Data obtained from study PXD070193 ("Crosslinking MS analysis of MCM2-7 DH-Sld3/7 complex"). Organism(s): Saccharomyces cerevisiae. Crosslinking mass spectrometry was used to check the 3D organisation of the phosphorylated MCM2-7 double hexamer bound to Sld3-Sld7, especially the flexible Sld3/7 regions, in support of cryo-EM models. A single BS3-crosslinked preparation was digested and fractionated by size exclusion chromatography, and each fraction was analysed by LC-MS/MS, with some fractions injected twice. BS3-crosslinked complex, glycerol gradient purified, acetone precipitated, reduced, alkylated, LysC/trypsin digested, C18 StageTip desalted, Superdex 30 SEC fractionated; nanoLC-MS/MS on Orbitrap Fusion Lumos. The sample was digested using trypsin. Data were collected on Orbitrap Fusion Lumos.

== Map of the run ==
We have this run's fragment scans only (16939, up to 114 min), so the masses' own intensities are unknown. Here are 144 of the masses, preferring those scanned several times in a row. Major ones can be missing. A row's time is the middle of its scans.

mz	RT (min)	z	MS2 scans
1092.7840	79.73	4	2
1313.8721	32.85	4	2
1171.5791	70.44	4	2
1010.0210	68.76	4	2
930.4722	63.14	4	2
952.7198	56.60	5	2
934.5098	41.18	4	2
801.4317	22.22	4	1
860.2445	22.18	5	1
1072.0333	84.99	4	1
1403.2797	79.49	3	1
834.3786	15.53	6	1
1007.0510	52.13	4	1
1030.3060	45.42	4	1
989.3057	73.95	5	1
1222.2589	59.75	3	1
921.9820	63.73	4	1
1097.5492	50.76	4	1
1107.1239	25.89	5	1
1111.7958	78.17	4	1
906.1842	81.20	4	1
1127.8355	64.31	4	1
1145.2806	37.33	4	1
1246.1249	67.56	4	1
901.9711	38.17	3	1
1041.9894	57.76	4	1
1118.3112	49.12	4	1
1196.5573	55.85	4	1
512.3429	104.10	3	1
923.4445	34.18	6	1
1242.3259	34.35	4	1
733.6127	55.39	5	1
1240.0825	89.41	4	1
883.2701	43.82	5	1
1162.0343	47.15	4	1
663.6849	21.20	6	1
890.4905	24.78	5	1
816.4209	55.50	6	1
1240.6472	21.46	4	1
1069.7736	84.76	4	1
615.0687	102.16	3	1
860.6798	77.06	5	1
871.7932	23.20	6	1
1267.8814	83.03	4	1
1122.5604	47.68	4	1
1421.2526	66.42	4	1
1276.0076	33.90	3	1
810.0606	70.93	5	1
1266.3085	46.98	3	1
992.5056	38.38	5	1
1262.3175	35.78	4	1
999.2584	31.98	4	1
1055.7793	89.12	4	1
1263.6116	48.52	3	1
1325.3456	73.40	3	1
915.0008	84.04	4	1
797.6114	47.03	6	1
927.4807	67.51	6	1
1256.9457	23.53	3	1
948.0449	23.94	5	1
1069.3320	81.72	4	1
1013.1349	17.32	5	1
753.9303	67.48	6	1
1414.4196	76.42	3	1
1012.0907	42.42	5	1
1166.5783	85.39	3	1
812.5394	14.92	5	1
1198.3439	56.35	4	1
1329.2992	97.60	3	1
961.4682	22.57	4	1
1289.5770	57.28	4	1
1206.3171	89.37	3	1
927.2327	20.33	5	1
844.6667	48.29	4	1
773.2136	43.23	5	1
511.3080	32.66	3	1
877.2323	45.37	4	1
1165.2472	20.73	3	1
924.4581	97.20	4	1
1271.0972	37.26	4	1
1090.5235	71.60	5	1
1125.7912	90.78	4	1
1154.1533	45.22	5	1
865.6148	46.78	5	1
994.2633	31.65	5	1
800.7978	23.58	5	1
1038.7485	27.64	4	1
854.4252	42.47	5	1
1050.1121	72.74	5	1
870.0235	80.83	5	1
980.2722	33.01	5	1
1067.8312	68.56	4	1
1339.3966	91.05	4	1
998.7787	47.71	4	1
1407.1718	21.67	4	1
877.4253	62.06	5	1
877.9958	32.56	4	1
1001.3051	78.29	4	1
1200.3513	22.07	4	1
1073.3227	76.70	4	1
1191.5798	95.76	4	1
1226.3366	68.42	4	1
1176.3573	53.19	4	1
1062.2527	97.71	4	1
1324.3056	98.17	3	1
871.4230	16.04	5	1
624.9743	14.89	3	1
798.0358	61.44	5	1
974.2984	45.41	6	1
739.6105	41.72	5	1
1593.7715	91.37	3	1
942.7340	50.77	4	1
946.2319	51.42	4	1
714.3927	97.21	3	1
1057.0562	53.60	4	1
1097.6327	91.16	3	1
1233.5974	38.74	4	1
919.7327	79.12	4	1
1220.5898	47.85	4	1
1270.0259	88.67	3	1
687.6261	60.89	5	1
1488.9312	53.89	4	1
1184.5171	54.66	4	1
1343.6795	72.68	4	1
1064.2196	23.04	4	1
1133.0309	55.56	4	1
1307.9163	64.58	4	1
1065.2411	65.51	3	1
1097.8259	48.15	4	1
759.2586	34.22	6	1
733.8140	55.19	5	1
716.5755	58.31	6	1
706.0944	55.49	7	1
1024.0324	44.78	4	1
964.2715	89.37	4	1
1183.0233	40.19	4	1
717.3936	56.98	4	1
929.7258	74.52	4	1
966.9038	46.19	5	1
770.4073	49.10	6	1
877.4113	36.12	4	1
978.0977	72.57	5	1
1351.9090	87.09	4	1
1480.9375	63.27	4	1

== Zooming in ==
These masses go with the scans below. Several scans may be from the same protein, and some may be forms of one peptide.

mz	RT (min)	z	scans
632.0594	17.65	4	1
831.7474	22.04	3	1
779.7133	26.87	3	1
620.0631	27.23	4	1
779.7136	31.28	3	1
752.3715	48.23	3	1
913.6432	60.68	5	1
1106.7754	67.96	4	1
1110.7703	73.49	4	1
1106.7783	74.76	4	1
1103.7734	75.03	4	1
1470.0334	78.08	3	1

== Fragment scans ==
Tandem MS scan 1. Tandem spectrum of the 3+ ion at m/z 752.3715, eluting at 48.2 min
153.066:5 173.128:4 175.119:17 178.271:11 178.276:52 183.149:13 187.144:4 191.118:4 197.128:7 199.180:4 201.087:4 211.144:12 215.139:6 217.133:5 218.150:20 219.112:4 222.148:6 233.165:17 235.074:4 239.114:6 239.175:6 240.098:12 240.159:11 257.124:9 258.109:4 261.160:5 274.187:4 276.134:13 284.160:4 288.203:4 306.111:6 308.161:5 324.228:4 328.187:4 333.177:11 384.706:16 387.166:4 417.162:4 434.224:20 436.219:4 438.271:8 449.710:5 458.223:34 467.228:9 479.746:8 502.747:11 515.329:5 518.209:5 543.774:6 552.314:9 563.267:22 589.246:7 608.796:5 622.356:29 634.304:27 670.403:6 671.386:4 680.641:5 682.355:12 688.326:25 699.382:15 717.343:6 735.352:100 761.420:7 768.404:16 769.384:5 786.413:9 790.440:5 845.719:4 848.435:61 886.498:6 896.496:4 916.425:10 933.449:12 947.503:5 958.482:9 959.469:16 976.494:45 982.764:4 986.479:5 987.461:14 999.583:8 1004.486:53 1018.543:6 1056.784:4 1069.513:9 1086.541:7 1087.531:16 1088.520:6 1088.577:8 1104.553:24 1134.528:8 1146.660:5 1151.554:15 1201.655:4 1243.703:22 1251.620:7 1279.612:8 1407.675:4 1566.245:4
Best match: PILNNFSM[Oxidation]AFQQITAETDAK
P(correct): 99%
Annotation: 183.15 a2+, 187.14 IT-CO internal, 191.12 AF-CO internal, 197.13 IT-H2O internal, 201.09 AE internal, 211.14 b2+, 215.14 IT internal, 218.15 y2+, 219.11 AF internal, 235.07 SM[Oxidation] internal, 257.12 QQ internal, 276.13 FQ internal, 306.11 SM[Oxidation]A internal, 324.23 b3+, 333.18 y3+, 417.16 AETD internal, 434.22 y4+, 438.27 b4+, 479.75 y9-H2O++, 543.77 y10-H2O++, 552.31 b5+, 563.27 y5+, 634.30 y6+, 671.39 a6+, 682.36 b6-NH3+, 699.38 b6+, 717.34 y7-H2O+, 735.35 y7+, 768.40 b7-H2O+, 769.38 b7-NH3+, 786.41 b7+, 848.44 y8+, 916.43 b8-NH3+, 933.45 b8+, 958.48 y9-H2O+, 959.47 y9-NH3+, 976.49 y9+, 986.48 b9-H2O+, 987.46 b9-NH3+, 1004.49 b9+, 1086.54 y10-H2O+, 1087.53 y10-NH3+, 1104.55 y10+, 1134.53 b10-NH3+, 1151.55 b10+, 1251.62 y11+, 1279.61 b11+, 1407.68 b12+

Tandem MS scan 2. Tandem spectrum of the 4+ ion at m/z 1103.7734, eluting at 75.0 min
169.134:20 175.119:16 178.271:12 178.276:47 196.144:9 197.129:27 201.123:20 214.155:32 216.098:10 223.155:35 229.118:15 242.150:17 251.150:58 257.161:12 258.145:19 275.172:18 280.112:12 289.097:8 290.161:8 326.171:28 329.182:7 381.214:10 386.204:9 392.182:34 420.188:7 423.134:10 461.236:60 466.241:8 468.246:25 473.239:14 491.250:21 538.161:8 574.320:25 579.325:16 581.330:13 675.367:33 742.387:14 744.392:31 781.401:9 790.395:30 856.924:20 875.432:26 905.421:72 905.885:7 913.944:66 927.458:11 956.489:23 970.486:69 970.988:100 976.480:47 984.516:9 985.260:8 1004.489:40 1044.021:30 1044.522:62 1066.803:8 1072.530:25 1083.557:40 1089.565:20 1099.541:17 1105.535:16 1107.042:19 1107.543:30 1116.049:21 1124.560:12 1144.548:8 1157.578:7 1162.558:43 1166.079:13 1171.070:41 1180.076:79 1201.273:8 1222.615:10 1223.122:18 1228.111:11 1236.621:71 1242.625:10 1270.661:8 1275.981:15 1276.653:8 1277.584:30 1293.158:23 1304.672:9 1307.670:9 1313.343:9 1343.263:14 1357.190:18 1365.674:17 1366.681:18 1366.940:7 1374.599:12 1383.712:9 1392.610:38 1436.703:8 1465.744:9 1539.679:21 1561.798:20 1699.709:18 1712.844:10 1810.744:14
Best match: DIYVLDAHRPW[Trp->Kynurenin]NLDNIFGSQIIQC[Carbamidomethyl]FDDGTVDDTLGEQK
P(correct): 75%
Other possibilities: something unlisted (prob. 25%)
Annotation: 201.12 a2+, 214.16 QI-CO internal, 216.10 SQ internal, 229.12 b2+, 242.15 QI internal, 257.16 y2-H2O+, 258.15 y2-NH3+, 275.17 y2+, 289.10 QC[Carbamidomethyl] internal, 329.18 y6-H2O++, 386.20 y3-H2O+, 392.18 b3+, 420.19 FGSQ internal, 423.13 C[Carbamidomethyl]FD internal, 461.24 y4+, 473.24 b4-H2O+, 491.25 b4+, 538.16 C[Carbamidomethyl]FDD internal, 574.32 y5+, 675.37 y6+, 790.40 b7+, 856.92 b14++, 905.42 y8+, 913.94 b15++, 927.46 b8+, 970.49 b16++, 970.99 b16++ M+1, 1004.49 y9+, 1044.02 b17++, 1044.52 b17++ M+1, 1072.53 b18++, 1083.56 b9+, 1105.54 y10+, 1107.04 b19-H2O++, 1107.54 b19-NH3++, 1116.05 b19++, 1144.55 y11-H2O+, 1162.56 y11+, 1171.07 b20-H2O++, 1180.08 b20++, 1228.11 b21-NH3++, 1236.62 b21++, 1277.58 y12+, 1293.16 b22++, 1357.19 b23++, 1374.60 y13-H2O+, 1392.61 y13+, 1539.68 y14+, 1699.71 y15+, 1712.84 b14+, 1810.74 y16-NH3+

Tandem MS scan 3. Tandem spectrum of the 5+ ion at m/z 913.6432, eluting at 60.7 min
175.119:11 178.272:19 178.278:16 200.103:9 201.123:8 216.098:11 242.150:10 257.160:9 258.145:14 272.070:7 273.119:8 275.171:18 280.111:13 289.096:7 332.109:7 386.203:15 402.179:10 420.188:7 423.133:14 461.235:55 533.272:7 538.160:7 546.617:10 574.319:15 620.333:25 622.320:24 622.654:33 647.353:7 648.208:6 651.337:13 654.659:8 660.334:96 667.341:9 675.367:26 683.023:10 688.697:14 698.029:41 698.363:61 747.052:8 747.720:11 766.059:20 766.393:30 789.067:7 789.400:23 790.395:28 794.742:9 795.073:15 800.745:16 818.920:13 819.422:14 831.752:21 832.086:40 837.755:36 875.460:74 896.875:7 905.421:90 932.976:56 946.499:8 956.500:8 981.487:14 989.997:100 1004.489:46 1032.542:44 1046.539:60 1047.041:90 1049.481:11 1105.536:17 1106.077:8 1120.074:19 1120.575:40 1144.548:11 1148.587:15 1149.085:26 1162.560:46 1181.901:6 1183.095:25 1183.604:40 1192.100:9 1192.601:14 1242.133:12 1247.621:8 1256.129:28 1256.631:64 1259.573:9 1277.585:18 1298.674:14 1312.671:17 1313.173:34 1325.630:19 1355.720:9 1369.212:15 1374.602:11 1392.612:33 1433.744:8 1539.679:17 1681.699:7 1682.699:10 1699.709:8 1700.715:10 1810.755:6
Best match: RDIYVLDAHRPWNLDNIFGSQIIQC[Carbamidomethyl]FDDGTVDDTLGEQK
P(correct): 99%
Annotation: 201.12 TV internal, 216.10 SQ internal, 242.15 QI internal, 257.16 y2-H2O+, 258.15 y2-NH3+, 273.12 GSQ internal, 275.17 y2+, 289.10 QC[Carbamidomethyl] internal, 332.11 DDT internal, 386.20 y3-H2O+, 402.18 IQC[Carbamidomethyl] internal, 420.19 FGSQ internal, 423.13 C[Carbamidomethyl]FD internal, 461.24 y4+, 533.27 b9-H2O++, 538.16 C[Carbamidomethyl]FDD internal, 574.32 y5+, 620.33 b10++, 622.32 b15+++, 622.65 b15+++ M+1, 647.35 b5+, 660.33 b16+++, 675.37 y6+, 698.03 b17+++, 698.36 b17+++ M+1, 747.05 b18+++, 766.06 b19+++, 766.39 b19+++ M+1, 790.40 y7+, 795.07 b20+++, 818.92 b13++, 819.42 b13++ M+1, 837.76 b21+++, 875.46 b7+, 905.42 y8+, 932.98 b15++, 946.50 b8+, 981.49 b16-NH3++, 990.00 b16++, 1004.49 y9+, 1046.54 b17++, 1047.04 b17++ M+1, 1105.54 y10+, 1120.07 b18++, 1120.58 b18++ M+1, 1144.55 y11-H2O+, 1148.59 b19++, 1149.09 b19++ M+1, 1162.56 y11+, 1183.10 b20-H2O++, 1183.60 b20-H2O++ M+1, 1192.10 b20++, 1192.60 b20++ M+1, 1247.62 b21-NH3++, 1256.13 b21++, 1256.63 b21++ M+1, 1259.57 y12-H2O+, 1277.59 y12+, 1312.67 b22++, 1313.17 b22++ M+1, 1369.21 b23++, 1374.60 y13-H2O+, 1392.61 y13+, 1539.68 y14+, 1681.70 y15-H2O+, 1682.70 y15-NH3+, 1699.71 y15+, 1700.72 y15+ M+1, 1810.76 y16-NH3+

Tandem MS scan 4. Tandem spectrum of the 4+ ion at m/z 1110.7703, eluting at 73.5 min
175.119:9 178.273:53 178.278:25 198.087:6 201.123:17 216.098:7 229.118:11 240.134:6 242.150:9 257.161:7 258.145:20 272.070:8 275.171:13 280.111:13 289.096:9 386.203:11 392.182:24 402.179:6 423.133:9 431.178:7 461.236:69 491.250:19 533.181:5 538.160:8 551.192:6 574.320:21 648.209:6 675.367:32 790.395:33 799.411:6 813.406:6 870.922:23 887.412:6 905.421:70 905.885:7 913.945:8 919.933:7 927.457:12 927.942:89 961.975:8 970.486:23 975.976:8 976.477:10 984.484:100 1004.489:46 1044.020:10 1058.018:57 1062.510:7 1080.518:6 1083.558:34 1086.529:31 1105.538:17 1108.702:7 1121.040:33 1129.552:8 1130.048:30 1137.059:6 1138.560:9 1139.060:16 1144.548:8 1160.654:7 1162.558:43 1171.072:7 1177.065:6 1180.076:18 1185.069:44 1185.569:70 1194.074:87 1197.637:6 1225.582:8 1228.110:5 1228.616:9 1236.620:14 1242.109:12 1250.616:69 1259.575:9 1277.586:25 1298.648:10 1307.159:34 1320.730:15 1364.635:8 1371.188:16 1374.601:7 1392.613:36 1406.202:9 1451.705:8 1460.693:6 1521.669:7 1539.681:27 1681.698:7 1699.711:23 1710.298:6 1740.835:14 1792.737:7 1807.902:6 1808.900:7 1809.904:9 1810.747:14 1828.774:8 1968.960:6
Relative to scan 3, the neutral mass is about 124.13 Da lighter. The peaks in common include scan 3's y8+, y9+, y10+, y11+, y12+, y13+, y14+ and y15+. Moved by the same mass, divided by the ion's charge: that scan's b15++ to 870.92 (b14++ here), b16++ to 927.94 (b15++ here), b17++ to 984.48 (b16++ here), b18++ to 1058.02 (b17++ here), b19++ to 1086.53 (b18++ here).
Best match: DIYVLDAHRPW[Dioxidation]NLDNIFGSQIIQC[Carbamidomethyl]FDDGTVDDTLGEQK
P(correct): 85%
Other possibilities: something unlisted (prob. 15%)
Annotation: 198.09 SQ-H2O internal, 201.12 a2+, 216.10 SQ internal, 229.12 b2+, 242.15 QI internal, 257.16 y2-H2O+, 258.15 y2-NH3+, 275.17 y2+, 289.10 QC[Carbamidomethyl] internal, 386.20 y3-H2O+, 392.18 b3+, 402.18 IQC[Carbamidomethyl] internal, 423.13 C[Carbamidomethyl]FD internal, 431.18 TVDD internal, 461.24 y4+, 491.25 b4+, 538.16 C[Carbamidomethyl]FDD internal, 551.19 QC[Carbamidomethyl]FD internal, 574.32 y5+, 675.37 y6+, 790.40 b7+, 813.41 b13++, 870.92 b14++, 887.41 y8-H2O+, 905.42 y8+, 927.46 b8+, 927.94 b15++, 975.98 b16-NH3++, 976.48 b16-NH3++ M+1, 984.48 b16++, 1004.49 y9+, 1058.02 b17++, 1083.56 b9+, 1086.53 b18++, 1105.54 y10+, 1121.04 b19-H2O++, 1130.05 b19++, 1144.55 y11-H2O+, 1162.56 y11+, 1185.07 b20-H2O++, 1185.57 b20-NH3++, 1194.07 b20++, 1242.11 b21-NH3++, 1250.62 b21++, 1259.58 y12-H2O+, 1277.59 y12+, 1298.65 b22-NH3++, 1307.16 b22++, 1371.19 b23++, 1374.60 y13-H2O+, 1392.61 y13+, 1521.67 y14-H2O+, 1539.68 y14+, 1681.70 y15-H2O+, 1699.71 y15+, 1710.30 b29-NH3++, 1740.84 b14+, 1810.75 y16-NH3+

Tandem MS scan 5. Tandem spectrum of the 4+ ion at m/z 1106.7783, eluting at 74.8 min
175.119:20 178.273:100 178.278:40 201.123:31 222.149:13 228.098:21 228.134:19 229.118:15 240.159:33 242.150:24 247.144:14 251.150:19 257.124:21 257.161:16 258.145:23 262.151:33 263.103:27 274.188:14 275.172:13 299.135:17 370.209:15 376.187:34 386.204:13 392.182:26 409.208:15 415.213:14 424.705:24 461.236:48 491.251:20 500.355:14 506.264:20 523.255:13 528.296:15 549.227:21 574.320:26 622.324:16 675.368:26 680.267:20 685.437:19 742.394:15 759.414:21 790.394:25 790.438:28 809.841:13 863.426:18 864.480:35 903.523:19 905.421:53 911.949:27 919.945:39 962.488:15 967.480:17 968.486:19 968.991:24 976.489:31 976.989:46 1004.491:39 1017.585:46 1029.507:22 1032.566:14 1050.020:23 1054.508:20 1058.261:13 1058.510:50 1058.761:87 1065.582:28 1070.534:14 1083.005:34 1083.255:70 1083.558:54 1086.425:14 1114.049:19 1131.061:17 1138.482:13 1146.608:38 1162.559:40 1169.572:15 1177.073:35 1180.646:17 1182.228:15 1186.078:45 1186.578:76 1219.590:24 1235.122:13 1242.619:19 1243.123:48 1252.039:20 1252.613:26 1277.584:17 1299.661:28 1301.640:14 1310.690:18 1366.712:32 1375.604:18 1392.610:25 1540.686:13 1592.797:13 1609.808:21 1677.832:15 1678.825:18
Against scan 4, this peptide measures about 15.97 Da lighter. The peaks in common include scan 4's y4+, y5+, y6+, y8+, y9+, y11+, y12+ and y13+. Shifted by that mass, divided by the ion's charge: scan 4's b15++ to 919.95, b16++ to 976.49, b17++ to 1050.02, b20++ to 1186.08, b21++ to 1242.62.
Best match: DIYVLDAHRPW[Oxidation]NLDNIFGSQIIQC[Carbamidomethyl]FDDGTVDDTLGEQK
P(correct): 65%
Other possibilities: DIYVLDAHRP[Oxidation]WNLDNIFGSQIIQC[Carbamidomethyl]FDDGTVDDTLGEQK (prob. 10%); something unlisted (prob. 25%)
Positional isomers that this scan does not fully resolve.
Annotation (top candidate): 201.12 a2+, 229.12 b2+, 257.16 y2-H2O+, 258.15 y2-NH3+, 275.17 y2+, 386.20 y3-H2O+, 392.18 b3+, 461.24 y4+, 491.25 b4+, 574.32 y5+, 675.37 y6+, 790.39 b7+, 905.42 y8+, 919.95 b15++, 967.48 b16-H2O++, 976.49 b16++, 976.99 b16++ M+1, 1004.49 y9+, 1050.02 b17++, 1083.56 b9+, 1162.56 y11+, 1177.07 b20-H2O++, 1186.08 b20++, 1186.58 b20++ M+1, 1242.62 b21++, 1243.12 b21++ M+1, 1277.58 y12+, 1392.61 y13+, 1592.80 b13-NH3+, 1609.81 b13+

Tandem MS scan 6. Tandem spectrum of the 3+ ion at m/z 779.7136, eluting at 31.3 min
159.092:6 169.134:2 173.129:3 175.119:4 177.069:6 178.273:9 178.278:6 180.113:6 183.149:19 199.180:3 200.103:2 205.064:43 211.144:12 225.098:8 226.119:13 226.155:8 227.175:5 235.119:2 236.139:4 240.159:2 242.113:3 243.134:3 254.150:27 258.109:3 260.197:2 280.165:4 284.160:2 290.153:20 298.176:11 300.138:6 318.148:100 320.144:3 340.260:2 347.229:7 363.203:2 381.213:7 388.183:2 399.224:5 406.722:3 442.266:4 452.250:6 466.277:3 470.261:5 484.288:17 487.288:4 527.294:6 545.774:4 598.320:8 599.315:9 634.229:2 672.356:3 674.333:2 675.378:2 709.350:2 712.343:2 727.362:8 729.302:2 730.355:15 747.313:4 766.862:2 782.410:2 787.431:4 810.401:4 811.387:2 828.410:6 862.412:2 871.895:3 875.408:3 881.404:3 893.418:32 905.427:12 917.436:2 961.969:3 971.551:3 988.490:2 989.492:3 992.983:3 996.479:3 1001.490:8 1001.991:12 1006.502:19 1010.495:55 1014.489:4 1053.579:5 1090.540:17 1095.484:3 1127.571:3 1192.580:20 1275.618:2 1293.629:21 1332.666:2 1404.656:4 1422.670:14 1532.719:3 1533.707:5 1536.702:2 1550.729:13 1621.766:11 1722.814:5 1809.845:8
Best match: M[Oxidation]GIPLSTAQETWLYMDHSIK
P(correct): 99%
Annotation: 159.09 imm(W), 177.07 a2+, 183.15 IP-CO internal, 200.10 AQ internal, 205.06 b2+, 211.14 IP internal, 225.10 HS internal, 254.15 b3-CH4SO+, 258.11 QE internal, 260.20 y2+, 280.17 PLS-H2O internal, 290.15 a3+, 298.18 PLS internal, 300.14 b3-H2O+, 318.15 b3+, 347.23 y3+, 388.18 STAQ internal, 399.22 PLST internal, 466.28 y4-H2O+, 470.26 PLSTA internal, 484.29 y4+, 598.32 PLSTAQ internal, 599.32 y5+, 712.34 y6-H2O+, 730.36 y6+, 766.86 y12-H2O++, 811.39 y13++, 875.41 y7-H2O+, 893.42 y7+, 905.43 y15++, 961.97 y16++, 988.49 y8-H2O+, 989.49 y8-H2O+ M+1, 1001.49 y17-H2O++, 1001.99 y17-NH3++, 1006.50 y8+, 1010.50 y17++, 1192.58 y9+, 1275.62 y10-H2O+, 1293.63 y10+, 1404.66 y11-H2O+, 1422.67 y11+, 1532.72 y12-H2O+, 1533.71 y12-NH3+, 1550.73 y12+, 1621.77 y13+, 1722.81 y14+, 1809.85 y15+

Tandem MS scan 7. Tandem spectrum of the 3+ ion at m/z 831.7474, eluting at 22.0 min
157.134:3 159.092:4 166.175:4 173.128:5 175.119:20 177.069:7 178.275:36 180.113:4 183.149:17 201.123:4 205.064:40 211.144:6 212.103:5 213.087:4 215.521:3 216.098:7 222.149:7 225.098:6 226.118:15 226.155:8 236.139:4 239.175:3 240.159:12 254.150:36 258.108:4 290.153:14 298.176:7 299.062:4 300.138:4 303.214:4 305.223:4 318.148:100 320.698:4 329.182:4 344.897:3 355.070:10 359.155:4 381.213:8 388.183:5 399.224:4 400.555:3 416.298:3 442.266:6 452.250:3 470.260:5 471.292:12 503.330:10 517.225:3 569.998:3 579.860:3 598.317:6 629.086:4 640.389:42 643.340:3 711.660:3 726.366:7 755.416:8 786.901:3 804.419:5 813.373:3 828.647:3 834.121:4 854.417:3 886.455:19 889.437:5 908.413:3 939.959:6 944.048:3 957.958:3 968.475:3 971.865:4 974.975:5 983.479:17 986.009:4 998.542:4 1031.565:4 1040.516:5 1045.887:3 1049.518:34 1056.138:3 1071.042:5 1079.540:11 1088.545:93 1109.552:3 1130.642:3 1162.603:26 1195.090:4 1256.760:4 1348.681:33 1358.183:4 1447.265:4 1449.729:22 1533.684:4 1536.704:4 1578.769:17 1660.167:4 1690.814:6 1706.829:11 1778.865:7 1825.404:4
Against scan 6, this peptide measures about 156.10 Da heavier. Shared peaks include scan 6's b2+ and b3+. Moved by the same mass: that scan's y2+ to 416.30 (y3+ here), y3+ to 503.33 (y4+ here), y4+ to 640.39 (y5+ here), y5+ to 755.42 (y6+ here), y6+ to 886.46 (y7+ here).
Best match: M[Oxidation]GIPLSTAQETWLYMDHSIKR
P(correct): 99%
Annotation: 159.09 imm(W), 173.13 LS-CO internal, 175.12 y1+, 177.07 a2+, 183.15 IP-CO internal, 201.12 LS internal, 205.06 b2+, 211.14 IP internal, 225.10 HS internal, 254.15 b3-CH4SO+, 258.11 QE internal, 290.15 a3+, 298.18 PLS internal, 300.14 b3-H2O+, 303.21 y2+, 318.15 b3+, 320.70 y5++, 359.16 QET internal, 388.18 STAQ internal, 399.22 PLST internal, 416.30 y3+, 470.26 PLSTA internal, 503.33 y4+, 598.32 PLSTAQ internal, 640.39 y5+, 755.42 y6+, 886.46 y7+, 889.44 y14++, 939.96 y15++, 983.48 y16++, 1049.52 y8+, 1079.54 y18-H2O++, 1088.55 y18++, 1162.60 y9+, 1348.68 y10+, 1449.73 y11+, 1578.77 y12+, 1706.83 y13+

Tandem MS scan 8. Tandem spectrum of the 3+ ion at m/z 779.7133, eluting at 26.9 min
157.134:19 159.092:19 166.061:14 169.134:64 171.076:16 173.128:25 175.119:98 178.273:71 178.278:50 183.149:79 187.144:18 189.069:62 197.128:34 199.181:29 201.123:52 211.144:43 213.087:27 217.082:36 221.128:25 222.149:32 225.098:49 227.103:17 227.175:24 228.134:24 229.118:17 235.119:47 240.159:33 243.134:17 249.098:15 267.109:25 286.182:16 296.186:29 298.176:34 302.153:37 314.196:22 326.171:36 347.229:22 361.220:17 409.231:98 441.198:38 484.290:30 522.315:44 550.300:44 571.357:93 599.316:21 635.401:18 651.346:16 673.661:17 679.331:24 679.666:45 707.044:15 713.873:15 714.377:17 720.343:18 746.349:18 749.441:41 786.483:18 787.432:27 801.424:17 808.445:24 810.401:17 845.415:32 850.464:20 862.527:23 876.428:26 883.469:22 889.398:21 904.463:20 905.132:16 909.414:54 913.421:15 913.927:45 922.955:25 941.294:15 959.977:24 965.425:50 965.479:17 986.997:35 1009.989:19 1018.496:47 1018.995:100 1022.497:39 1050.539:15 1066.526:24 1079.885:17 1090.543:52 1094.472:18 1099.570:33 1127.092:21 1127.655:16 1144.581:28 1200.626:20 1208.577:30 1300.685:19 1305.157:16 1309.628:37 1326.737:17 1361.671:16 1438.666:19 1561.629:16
Best match: MGIPLSTAQETWLYM[Oxidation]DHSIK
P(correct): 99%
Annotation: 159.09 imm(W), 189.07 b2+, 302.15 b3+, 347.23 y3+, 484.29 y4+, 599.32 b6+, 679.33 y17+++, 679.67 y17+++ M+1, 746.35 y6+, 845.42 y7-CH4SO+, 909.41 y7+, 913.42 y15++, 1009.99 y17-NH3++, 1018.50 y17++, 1019.00 y17++ M+1, 1022.50 y8+, 1066.53 y18-NH3++, 1144.58 y9-CH4SO+, 1208.58 y9+, 1309.63 y10+, 1438.67 y11+

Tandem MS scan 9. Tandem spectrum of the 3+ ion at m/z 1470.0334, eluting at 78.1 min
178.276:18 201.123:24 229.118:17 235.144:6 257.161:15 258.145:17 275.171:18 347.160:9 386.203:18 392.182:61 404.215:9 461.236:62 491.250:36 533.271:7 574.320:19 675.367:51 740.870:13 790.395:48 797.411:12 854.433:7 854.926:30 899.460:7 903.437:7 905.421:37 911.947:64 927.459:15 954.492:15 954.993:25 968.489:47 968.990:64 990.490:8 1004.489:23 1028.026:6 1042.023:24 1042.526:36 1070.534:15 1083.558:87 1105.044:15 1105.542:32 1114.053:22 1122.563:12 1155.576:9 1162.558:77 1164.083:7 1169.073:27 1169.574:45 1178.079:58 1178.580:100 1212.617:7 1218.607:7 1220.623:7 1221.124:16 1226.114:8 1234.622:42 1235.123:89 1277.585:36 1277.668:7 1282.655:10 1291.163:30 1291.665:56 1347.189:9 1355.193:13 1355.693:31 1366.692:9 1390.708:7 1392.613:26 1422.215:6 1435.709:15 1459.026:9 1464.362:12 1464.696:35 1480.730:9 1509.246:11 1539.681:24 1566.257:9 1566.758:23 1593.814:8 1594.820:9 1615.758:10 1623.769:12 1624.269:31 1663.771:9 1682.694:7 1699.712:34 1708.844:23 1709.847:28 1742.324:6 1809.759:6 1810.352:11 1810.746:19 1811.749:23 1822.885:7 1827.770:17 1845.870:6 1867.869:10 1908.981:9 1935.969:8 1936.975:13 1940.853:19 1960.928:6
Relative to scan 4, the neutral mass is about 31.97 Da lighter. The peaks in common include that scan's y8+, y9+, y10+, y11+, y12+, y13+, y14+ and y15+. Moved by the same mass, divided by the ion's charge: scan 4's b13++ to 797.41, b14+ to 1708.84, b14++ to 854.93, b15++ to 911.95, b16++ to 968.49.
Best match: DIYVLDAHRPWNLDNIFGSQIIQC[Carbamidomethyl]FDDGTVDDTLGEQK
P(correct): 99%
Annotation: 201.12 a2+, 229.12 b2+, 257.16 y2-H2O+, 258.15 y2-NH3+, 275.17 y2+, 386.20 y3-H2O+, 392.18 b3+, 404.22 y3+, 461.24 y4+, 491.25 b4+, 574.32 y5+, 675.37 y6+, 740.87 b12++, 790.40 b7+, 797.41 b13++, 854.93 b14++, 899.46 a8+, 903.44 b15-NH3++, 905.42 y8+, 911.95 b15++, 927.46 b8+, 968.49 b16++, 968.99 b16++ M+1, 1004.49 y9+, 1042.02 b17++, 1042.53 b17++ M+1, 1070.53 b18++, 1083.56 b9+, 1105.04 b19-H2O++, 1105.54 y10+, 1114.05 b19++, 1162.56 y11+, 1169.07 b20-H2O++, 1169.57 b20-NH3++, 1178.08 b20++, 1178.58 b20++ M+1, 1226.11 b21-NH3++, 1234.62 b21++, 1235.12 b21++ M+1, 1277.59 y12+, 1282.66 b22-NH3++, 1291.16 b22++, 1291.67 b22++ M+1, 1355.19 b23++, 1355.69 b23++ M+1, 1366.69 b11+, 1392.61 y13+, 1464.36 prec-NH3+++, 1464.70 prec-NH3+++ M+1, 1480.73 b12+, 1539.68 y14+, 1566.26 b26++, 1566.76 b26++ M+1, 1593.81 b13+, 1594.82 b13+ M+1, 1623.77 b27++, 1624.27 b27++ M+1, 1682.69 y15-NH3+, 1699.71 y15+, 1708.84 b14+, 1709.85 b14+ M+1, 1809.76 y16-H2O+, 1810.75 y16-NH3+, 1811.75 y16-NH3+ M+1, 1822.89 b15+, 1827.77 y16+, 1935.97 b16+, 1936.98 b16+ M+1, 1940.85 y17+

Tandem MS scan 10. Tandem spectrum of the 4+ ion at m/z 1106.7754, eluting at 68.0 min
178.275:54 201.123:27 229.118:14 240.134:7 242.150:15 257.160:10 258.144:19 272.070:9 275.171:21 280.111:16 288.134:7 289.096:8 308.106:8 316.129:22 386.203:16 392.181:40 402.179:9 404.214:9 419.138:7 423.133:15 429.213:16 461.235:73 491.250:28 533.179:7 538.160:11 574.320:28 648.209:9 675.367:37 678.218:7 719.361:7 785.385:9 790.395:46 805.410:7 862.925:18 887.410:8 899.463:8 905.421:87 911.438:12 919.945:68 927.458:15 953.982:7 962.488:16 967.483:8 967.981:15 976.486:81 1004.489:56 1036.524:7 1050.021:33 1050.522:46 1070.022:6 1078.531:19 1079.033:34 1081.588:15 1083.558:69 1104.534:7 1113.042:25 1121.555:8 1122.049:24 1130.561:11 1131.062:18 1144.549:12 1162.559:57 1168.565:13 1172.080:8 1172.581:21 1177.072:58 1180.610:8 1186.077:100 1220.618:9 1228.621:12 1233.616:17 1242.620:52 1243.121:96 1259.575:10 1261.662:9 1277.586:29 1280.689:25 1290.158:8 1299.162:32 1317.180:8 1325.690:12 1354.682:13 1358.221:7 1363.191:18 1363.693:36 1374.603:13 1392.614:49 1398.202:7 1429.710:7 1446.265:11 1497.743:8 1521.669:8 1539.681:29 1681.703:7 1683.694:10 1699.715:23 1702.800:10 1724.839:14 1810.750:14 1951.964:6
Against scan 9, the neutral mass is about 15.99 Da heavier. Recurring here: scan 9's y6+, y8+, y9+, y11+, y12+, y13+, y14+ and y15+. Shifted by that mass, divided by the ion's charge: that scan's b13++ to 805.41, b14+ to 1724.84, b14++ to 862.93, b15++ to 919.95, b16+ to 1951.96.
Best match: DIYVLDAHRPW[Oxidation]NLDNIFGSQIIQC[Carbamidomethyl]FDDGTVDDTLGEQK
P(correct): 65%
Other possibilities: something unlisted (prob. 35%)
Annotation: 201.12 a2+, 229.12 b2+, 242.15 QI internal, 257.16 y2-H2O+, 258.14 y2-NH3+, 275.17 y2+, 280.11 C[Carbamidomethyl]F-CO internal, 289.10 QC[Carbamidomethyl] internal, 308.11 C[Carbamidomethyl]F internal, 386.20 y3-H2O+, 392.18 b3+, 402.18 IQC[Carbamidomethyl] internal, 404.21 y3+, 423.13 C[Carbamidomethyl]FD internal, 461.24 y4+, 491.25 b4+, 538.16 C[Carbamidomethyl]FDD internal, 574.32 y5+, 675.37 y6+, 719.36 b6+, 790.40 b7+, 805.41 b13++, 862.93 b14++, 887.41 y8-H2O+, 899.46 a8+, 905.42 y8+, 911.44 b15-NH3++, 919.95 b15++, 927.46 b8+, 967.48 b16-H2O++, 967.98 b16-NH3++, 976.49 b16++, 1004.49 y9+, 1050.02 b17++, 1050.52 b17++ M+1, 1070.02 b18-NH3++, 1078.53 b18++, 1079.03 b18++ M+1, 1083.56 b9+, 1113.04 b19-H2O++, 1122.05 b19++, 1144.55 y11-H2O+, 1162.56 y11+, 1177.07 b20-H2O++, 1180.61 b10+, 1186.08 b20++, 1233.62 b21-H2O++, 1242.62 b21++, 1243.12 b21++ M+1, 1259.58 y12-H2O+, 1277.59 y12+, 1290.16 b22-H2O++, 1299.16 b22++, 1354.68 b23-NH3++, 1363.19 b23++, 1363.69 b23++ M+1, 1374.60 y13-H2O+, 1392.61 y13+, 1521.67 y14-H2O+, 1539.68 y14+, 1681.70 y15-H2O+, 1699.72 y15+, 1724.84 b14+, 1810.75 y16-NH3+, 1951.96 b16+

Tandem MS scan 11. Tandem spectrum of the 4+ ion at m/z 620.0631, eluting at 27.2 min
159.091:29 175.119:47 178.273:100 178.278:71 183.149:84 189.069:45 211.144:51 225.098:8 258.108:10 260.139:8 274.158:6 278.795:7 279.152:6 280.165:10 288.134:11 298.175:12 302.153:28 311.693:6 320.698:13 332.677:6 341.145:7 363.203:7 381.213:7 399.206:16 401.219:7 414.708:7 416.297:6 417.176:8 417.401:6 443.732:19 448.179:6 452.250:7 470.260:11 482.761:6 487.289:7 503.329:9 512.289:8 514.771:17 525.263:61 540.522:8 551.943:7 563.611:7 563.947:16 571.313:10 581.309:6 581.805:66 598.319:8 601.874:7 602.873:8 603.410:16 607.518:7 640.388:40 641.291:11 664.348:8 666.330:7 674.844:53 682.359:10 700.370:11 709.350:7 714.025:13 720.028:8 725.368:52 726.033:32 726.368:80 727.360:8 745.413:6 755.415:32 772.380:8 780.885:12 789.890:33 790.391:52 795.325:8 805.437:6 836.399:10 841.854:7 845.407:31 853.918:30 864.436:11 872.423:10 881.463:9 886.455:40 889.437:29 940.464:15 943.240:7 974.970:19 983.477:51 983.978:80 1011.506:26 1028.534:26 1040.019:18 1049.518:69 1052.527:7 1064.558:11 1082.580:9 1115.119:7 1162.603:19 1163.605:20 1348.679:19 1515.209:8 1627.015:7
Relative to scan 7, this peptide measures about 16.00 Da lighter. The peaks in common include that scan's y5++, y6+, y7+, y8+, y9+, y10+, y14++ and y16++. Moved by the same mass: scan 7's b2+ to 189.07, b3+ to 302.15.
Best match: MGIPLSTAQETWLYMDHSIKR
P(correct): 99%
Annotation: 159.09 imm(W), 175.12 y1+, 183.15 IP-CO internal, 189.07 b2+, 211.14 IP internal, 225.10 HS internal, 258.11 QE internal, 260.14 TW-CO internal, 274.16 a3+, 280.17 PLS-H2O internal, 288.13 TW internal, 298.18 PLS internal, 302.15 b3+, 311.69 y5-H2O++, 320.70 y5++, 399.21 b4+, 401.22 TWL internal, 416.30 y3+, 417.18 ETW internal, 443.73 y7++, 470.26 PLSTA internal, 503.33 y4+, 512.29 b5+, 525.26 y8++, 581.31 b6-H2O+, 581.81 y9++, 598.32 PLSTAQ internal, 640.39 y5+, 666.33 y10-NH3++, 674.84 y10++, 682.36 b7-H2O+, 700.37 b7+, 725.37 y11++, 726.03 y18+++, 726.37 y18+++ M+1, 755.42 y6+, 780.89 y12-H2O++, 789.89 y12++, 790.39 y12++ M+1, 845.41 y13-NH3++, 853.92 y13++, 886.46 y7+, 889.44 y14++, 974.97 y16-NH3++, 983.48 y16++, 983.98 y16++ M+1, 1040.02 y17++, 1049.52 y8+, 1162.60 y9+, 1163.61 y9+ M+1, 1348.68 y10+

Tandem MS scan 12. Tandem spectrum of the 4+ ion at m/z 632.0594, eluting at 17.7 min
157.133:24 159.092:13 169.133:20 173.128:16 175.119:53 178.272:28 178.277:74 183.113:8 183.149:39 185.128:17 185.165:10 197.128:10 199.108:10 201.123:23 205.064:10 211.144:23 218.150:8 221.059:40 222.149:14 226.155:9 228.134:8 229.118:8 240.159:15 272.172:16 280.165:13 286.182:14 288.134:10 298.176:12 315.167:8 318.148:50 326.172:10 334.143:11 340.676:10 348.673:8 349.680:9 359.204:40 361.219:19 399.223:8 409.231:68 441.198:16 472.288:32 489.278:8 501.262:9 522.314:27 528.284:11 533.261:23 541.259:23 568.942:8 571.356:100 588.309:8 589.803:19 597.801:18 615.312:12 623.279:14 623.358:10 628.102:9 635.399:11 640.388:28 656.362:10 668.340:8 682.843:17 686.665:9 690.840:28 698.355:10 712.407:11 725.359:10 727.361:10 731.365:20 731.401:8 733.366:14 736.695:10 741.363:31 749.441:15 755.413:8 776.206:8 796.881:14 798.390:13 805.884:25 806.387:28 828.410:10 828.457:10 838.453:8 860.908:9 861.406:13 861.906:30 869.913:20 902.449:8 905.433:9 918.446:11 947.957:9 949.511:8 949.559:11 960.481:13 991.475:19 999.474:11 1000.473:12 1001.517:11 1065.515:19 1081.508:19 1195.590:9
Against scan 7, this peptide measures about 31.99 Da heavier. Recurring here: scan 7's b2+, b3+, y1+, y5+ and y6+. Moved by the same mass, divided by the ion's charge: scan 7's y7+ to 918.45, y8+ to 1081.51, y14++ to 905.43, y16++ to 999.47.
Best match: M[Oxidation]GIPLSTAQETWLYM[Dioxidation]DHSIKR
P(correct): 90%
Annotation: 159.09 imm(W), 175.12 y1+, 205.06 b2+, 280.17 PLS-H2O internal, 298.18 PLS internal, 318.15 b3+, 399.22 PLST internal, 528.28 b5+, 541.26 y8++, 597.80 y9++, 615.31 b6+, 623.36 y5-NH3+, 640.39 y5+, 690.84 y10++, 698.36 b7-H2O+, 736.70 y18+++, 741.36 y11++, 755.41 y6+, 796.88 y12-H2O++, 805.88 y12++, 806.39 y12++ M+1, 860.91 y13-H2O++, 861.41 y13-NH3++, 869.91 y13++, 905.43 y14++, 918.45 y7+, 999.47 y16++, 1081.51 y8+

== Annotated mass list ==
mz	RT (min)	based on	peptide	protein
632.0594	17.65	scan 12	M[Oxidation]GIPLSTAQETWLYM[Dioxidation]DHSIKR	CDC45
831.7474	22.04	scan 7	M[Oxidation]GIPLSTAQETWLYMDHSIKR	CDC45
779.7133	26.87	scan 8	MGIPLSTAQETWLYM[Oxidation]DHSIK	CDC45
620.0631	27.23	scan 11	MGIPLSTAQETWLYMDHSIKR	CDC45
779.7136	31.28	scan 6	M[Oxidation]GIPLSTAQETWLYMDHSIK	CDC45
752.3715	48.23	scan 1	PILNNFSM[Oxidation]AFQQITAETDAK	CDC45
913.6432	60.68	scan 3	RDIYVLDAHRPWNLDNIFGSQIIQC[Carbamidomethyl]FDDGTVDDTLGEQK	CDC45
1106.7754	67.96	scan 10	DIYVLDAHRPW[Oxidation]NLDNIFGSQIIQC[Carbamidomethyl]FDDGTVDDTLGEQK (uncertain)	CDC45, if the peptide is right
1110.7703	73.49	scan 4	DIYVLDAHRPW[Dioxidation]NLDNIFGSQIIQC[Carbamidomethyl]FDDGTVDDTLGEQK	CDC45
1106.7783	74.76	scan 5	DIYVLDAHRPW[Oxidation]NLDNIFGSQIIQC[Carbamidomethyl]FDDGTVDDTLGEQK (uncertain)	CDC45, if the peptide is right
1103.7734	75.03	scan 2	DIYVLDAHRPW[Trp->Kynurenin]NLDNIFGSQIIQC[Carbamidomethyl]FDDGTVDDTLGEQK (uncertain)	CDC45, if the peptide is right
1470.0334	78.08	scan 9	DIYVLDAHRPWNLDNIFGSQIIQC[Carbamidomethyl]FDDGTVDDTLGEQK	CDC45

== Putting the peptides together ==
- Scans 1, 3, 4, 6, 7, 8, 9, 11 and 12: 5 peptides of Cell division control protein 45 (CDC45, Q08032). These scans cover residues 118-156, 366-386 and 600-619 of its 650 residues. Scans 2, 5 and 10 may belong here too.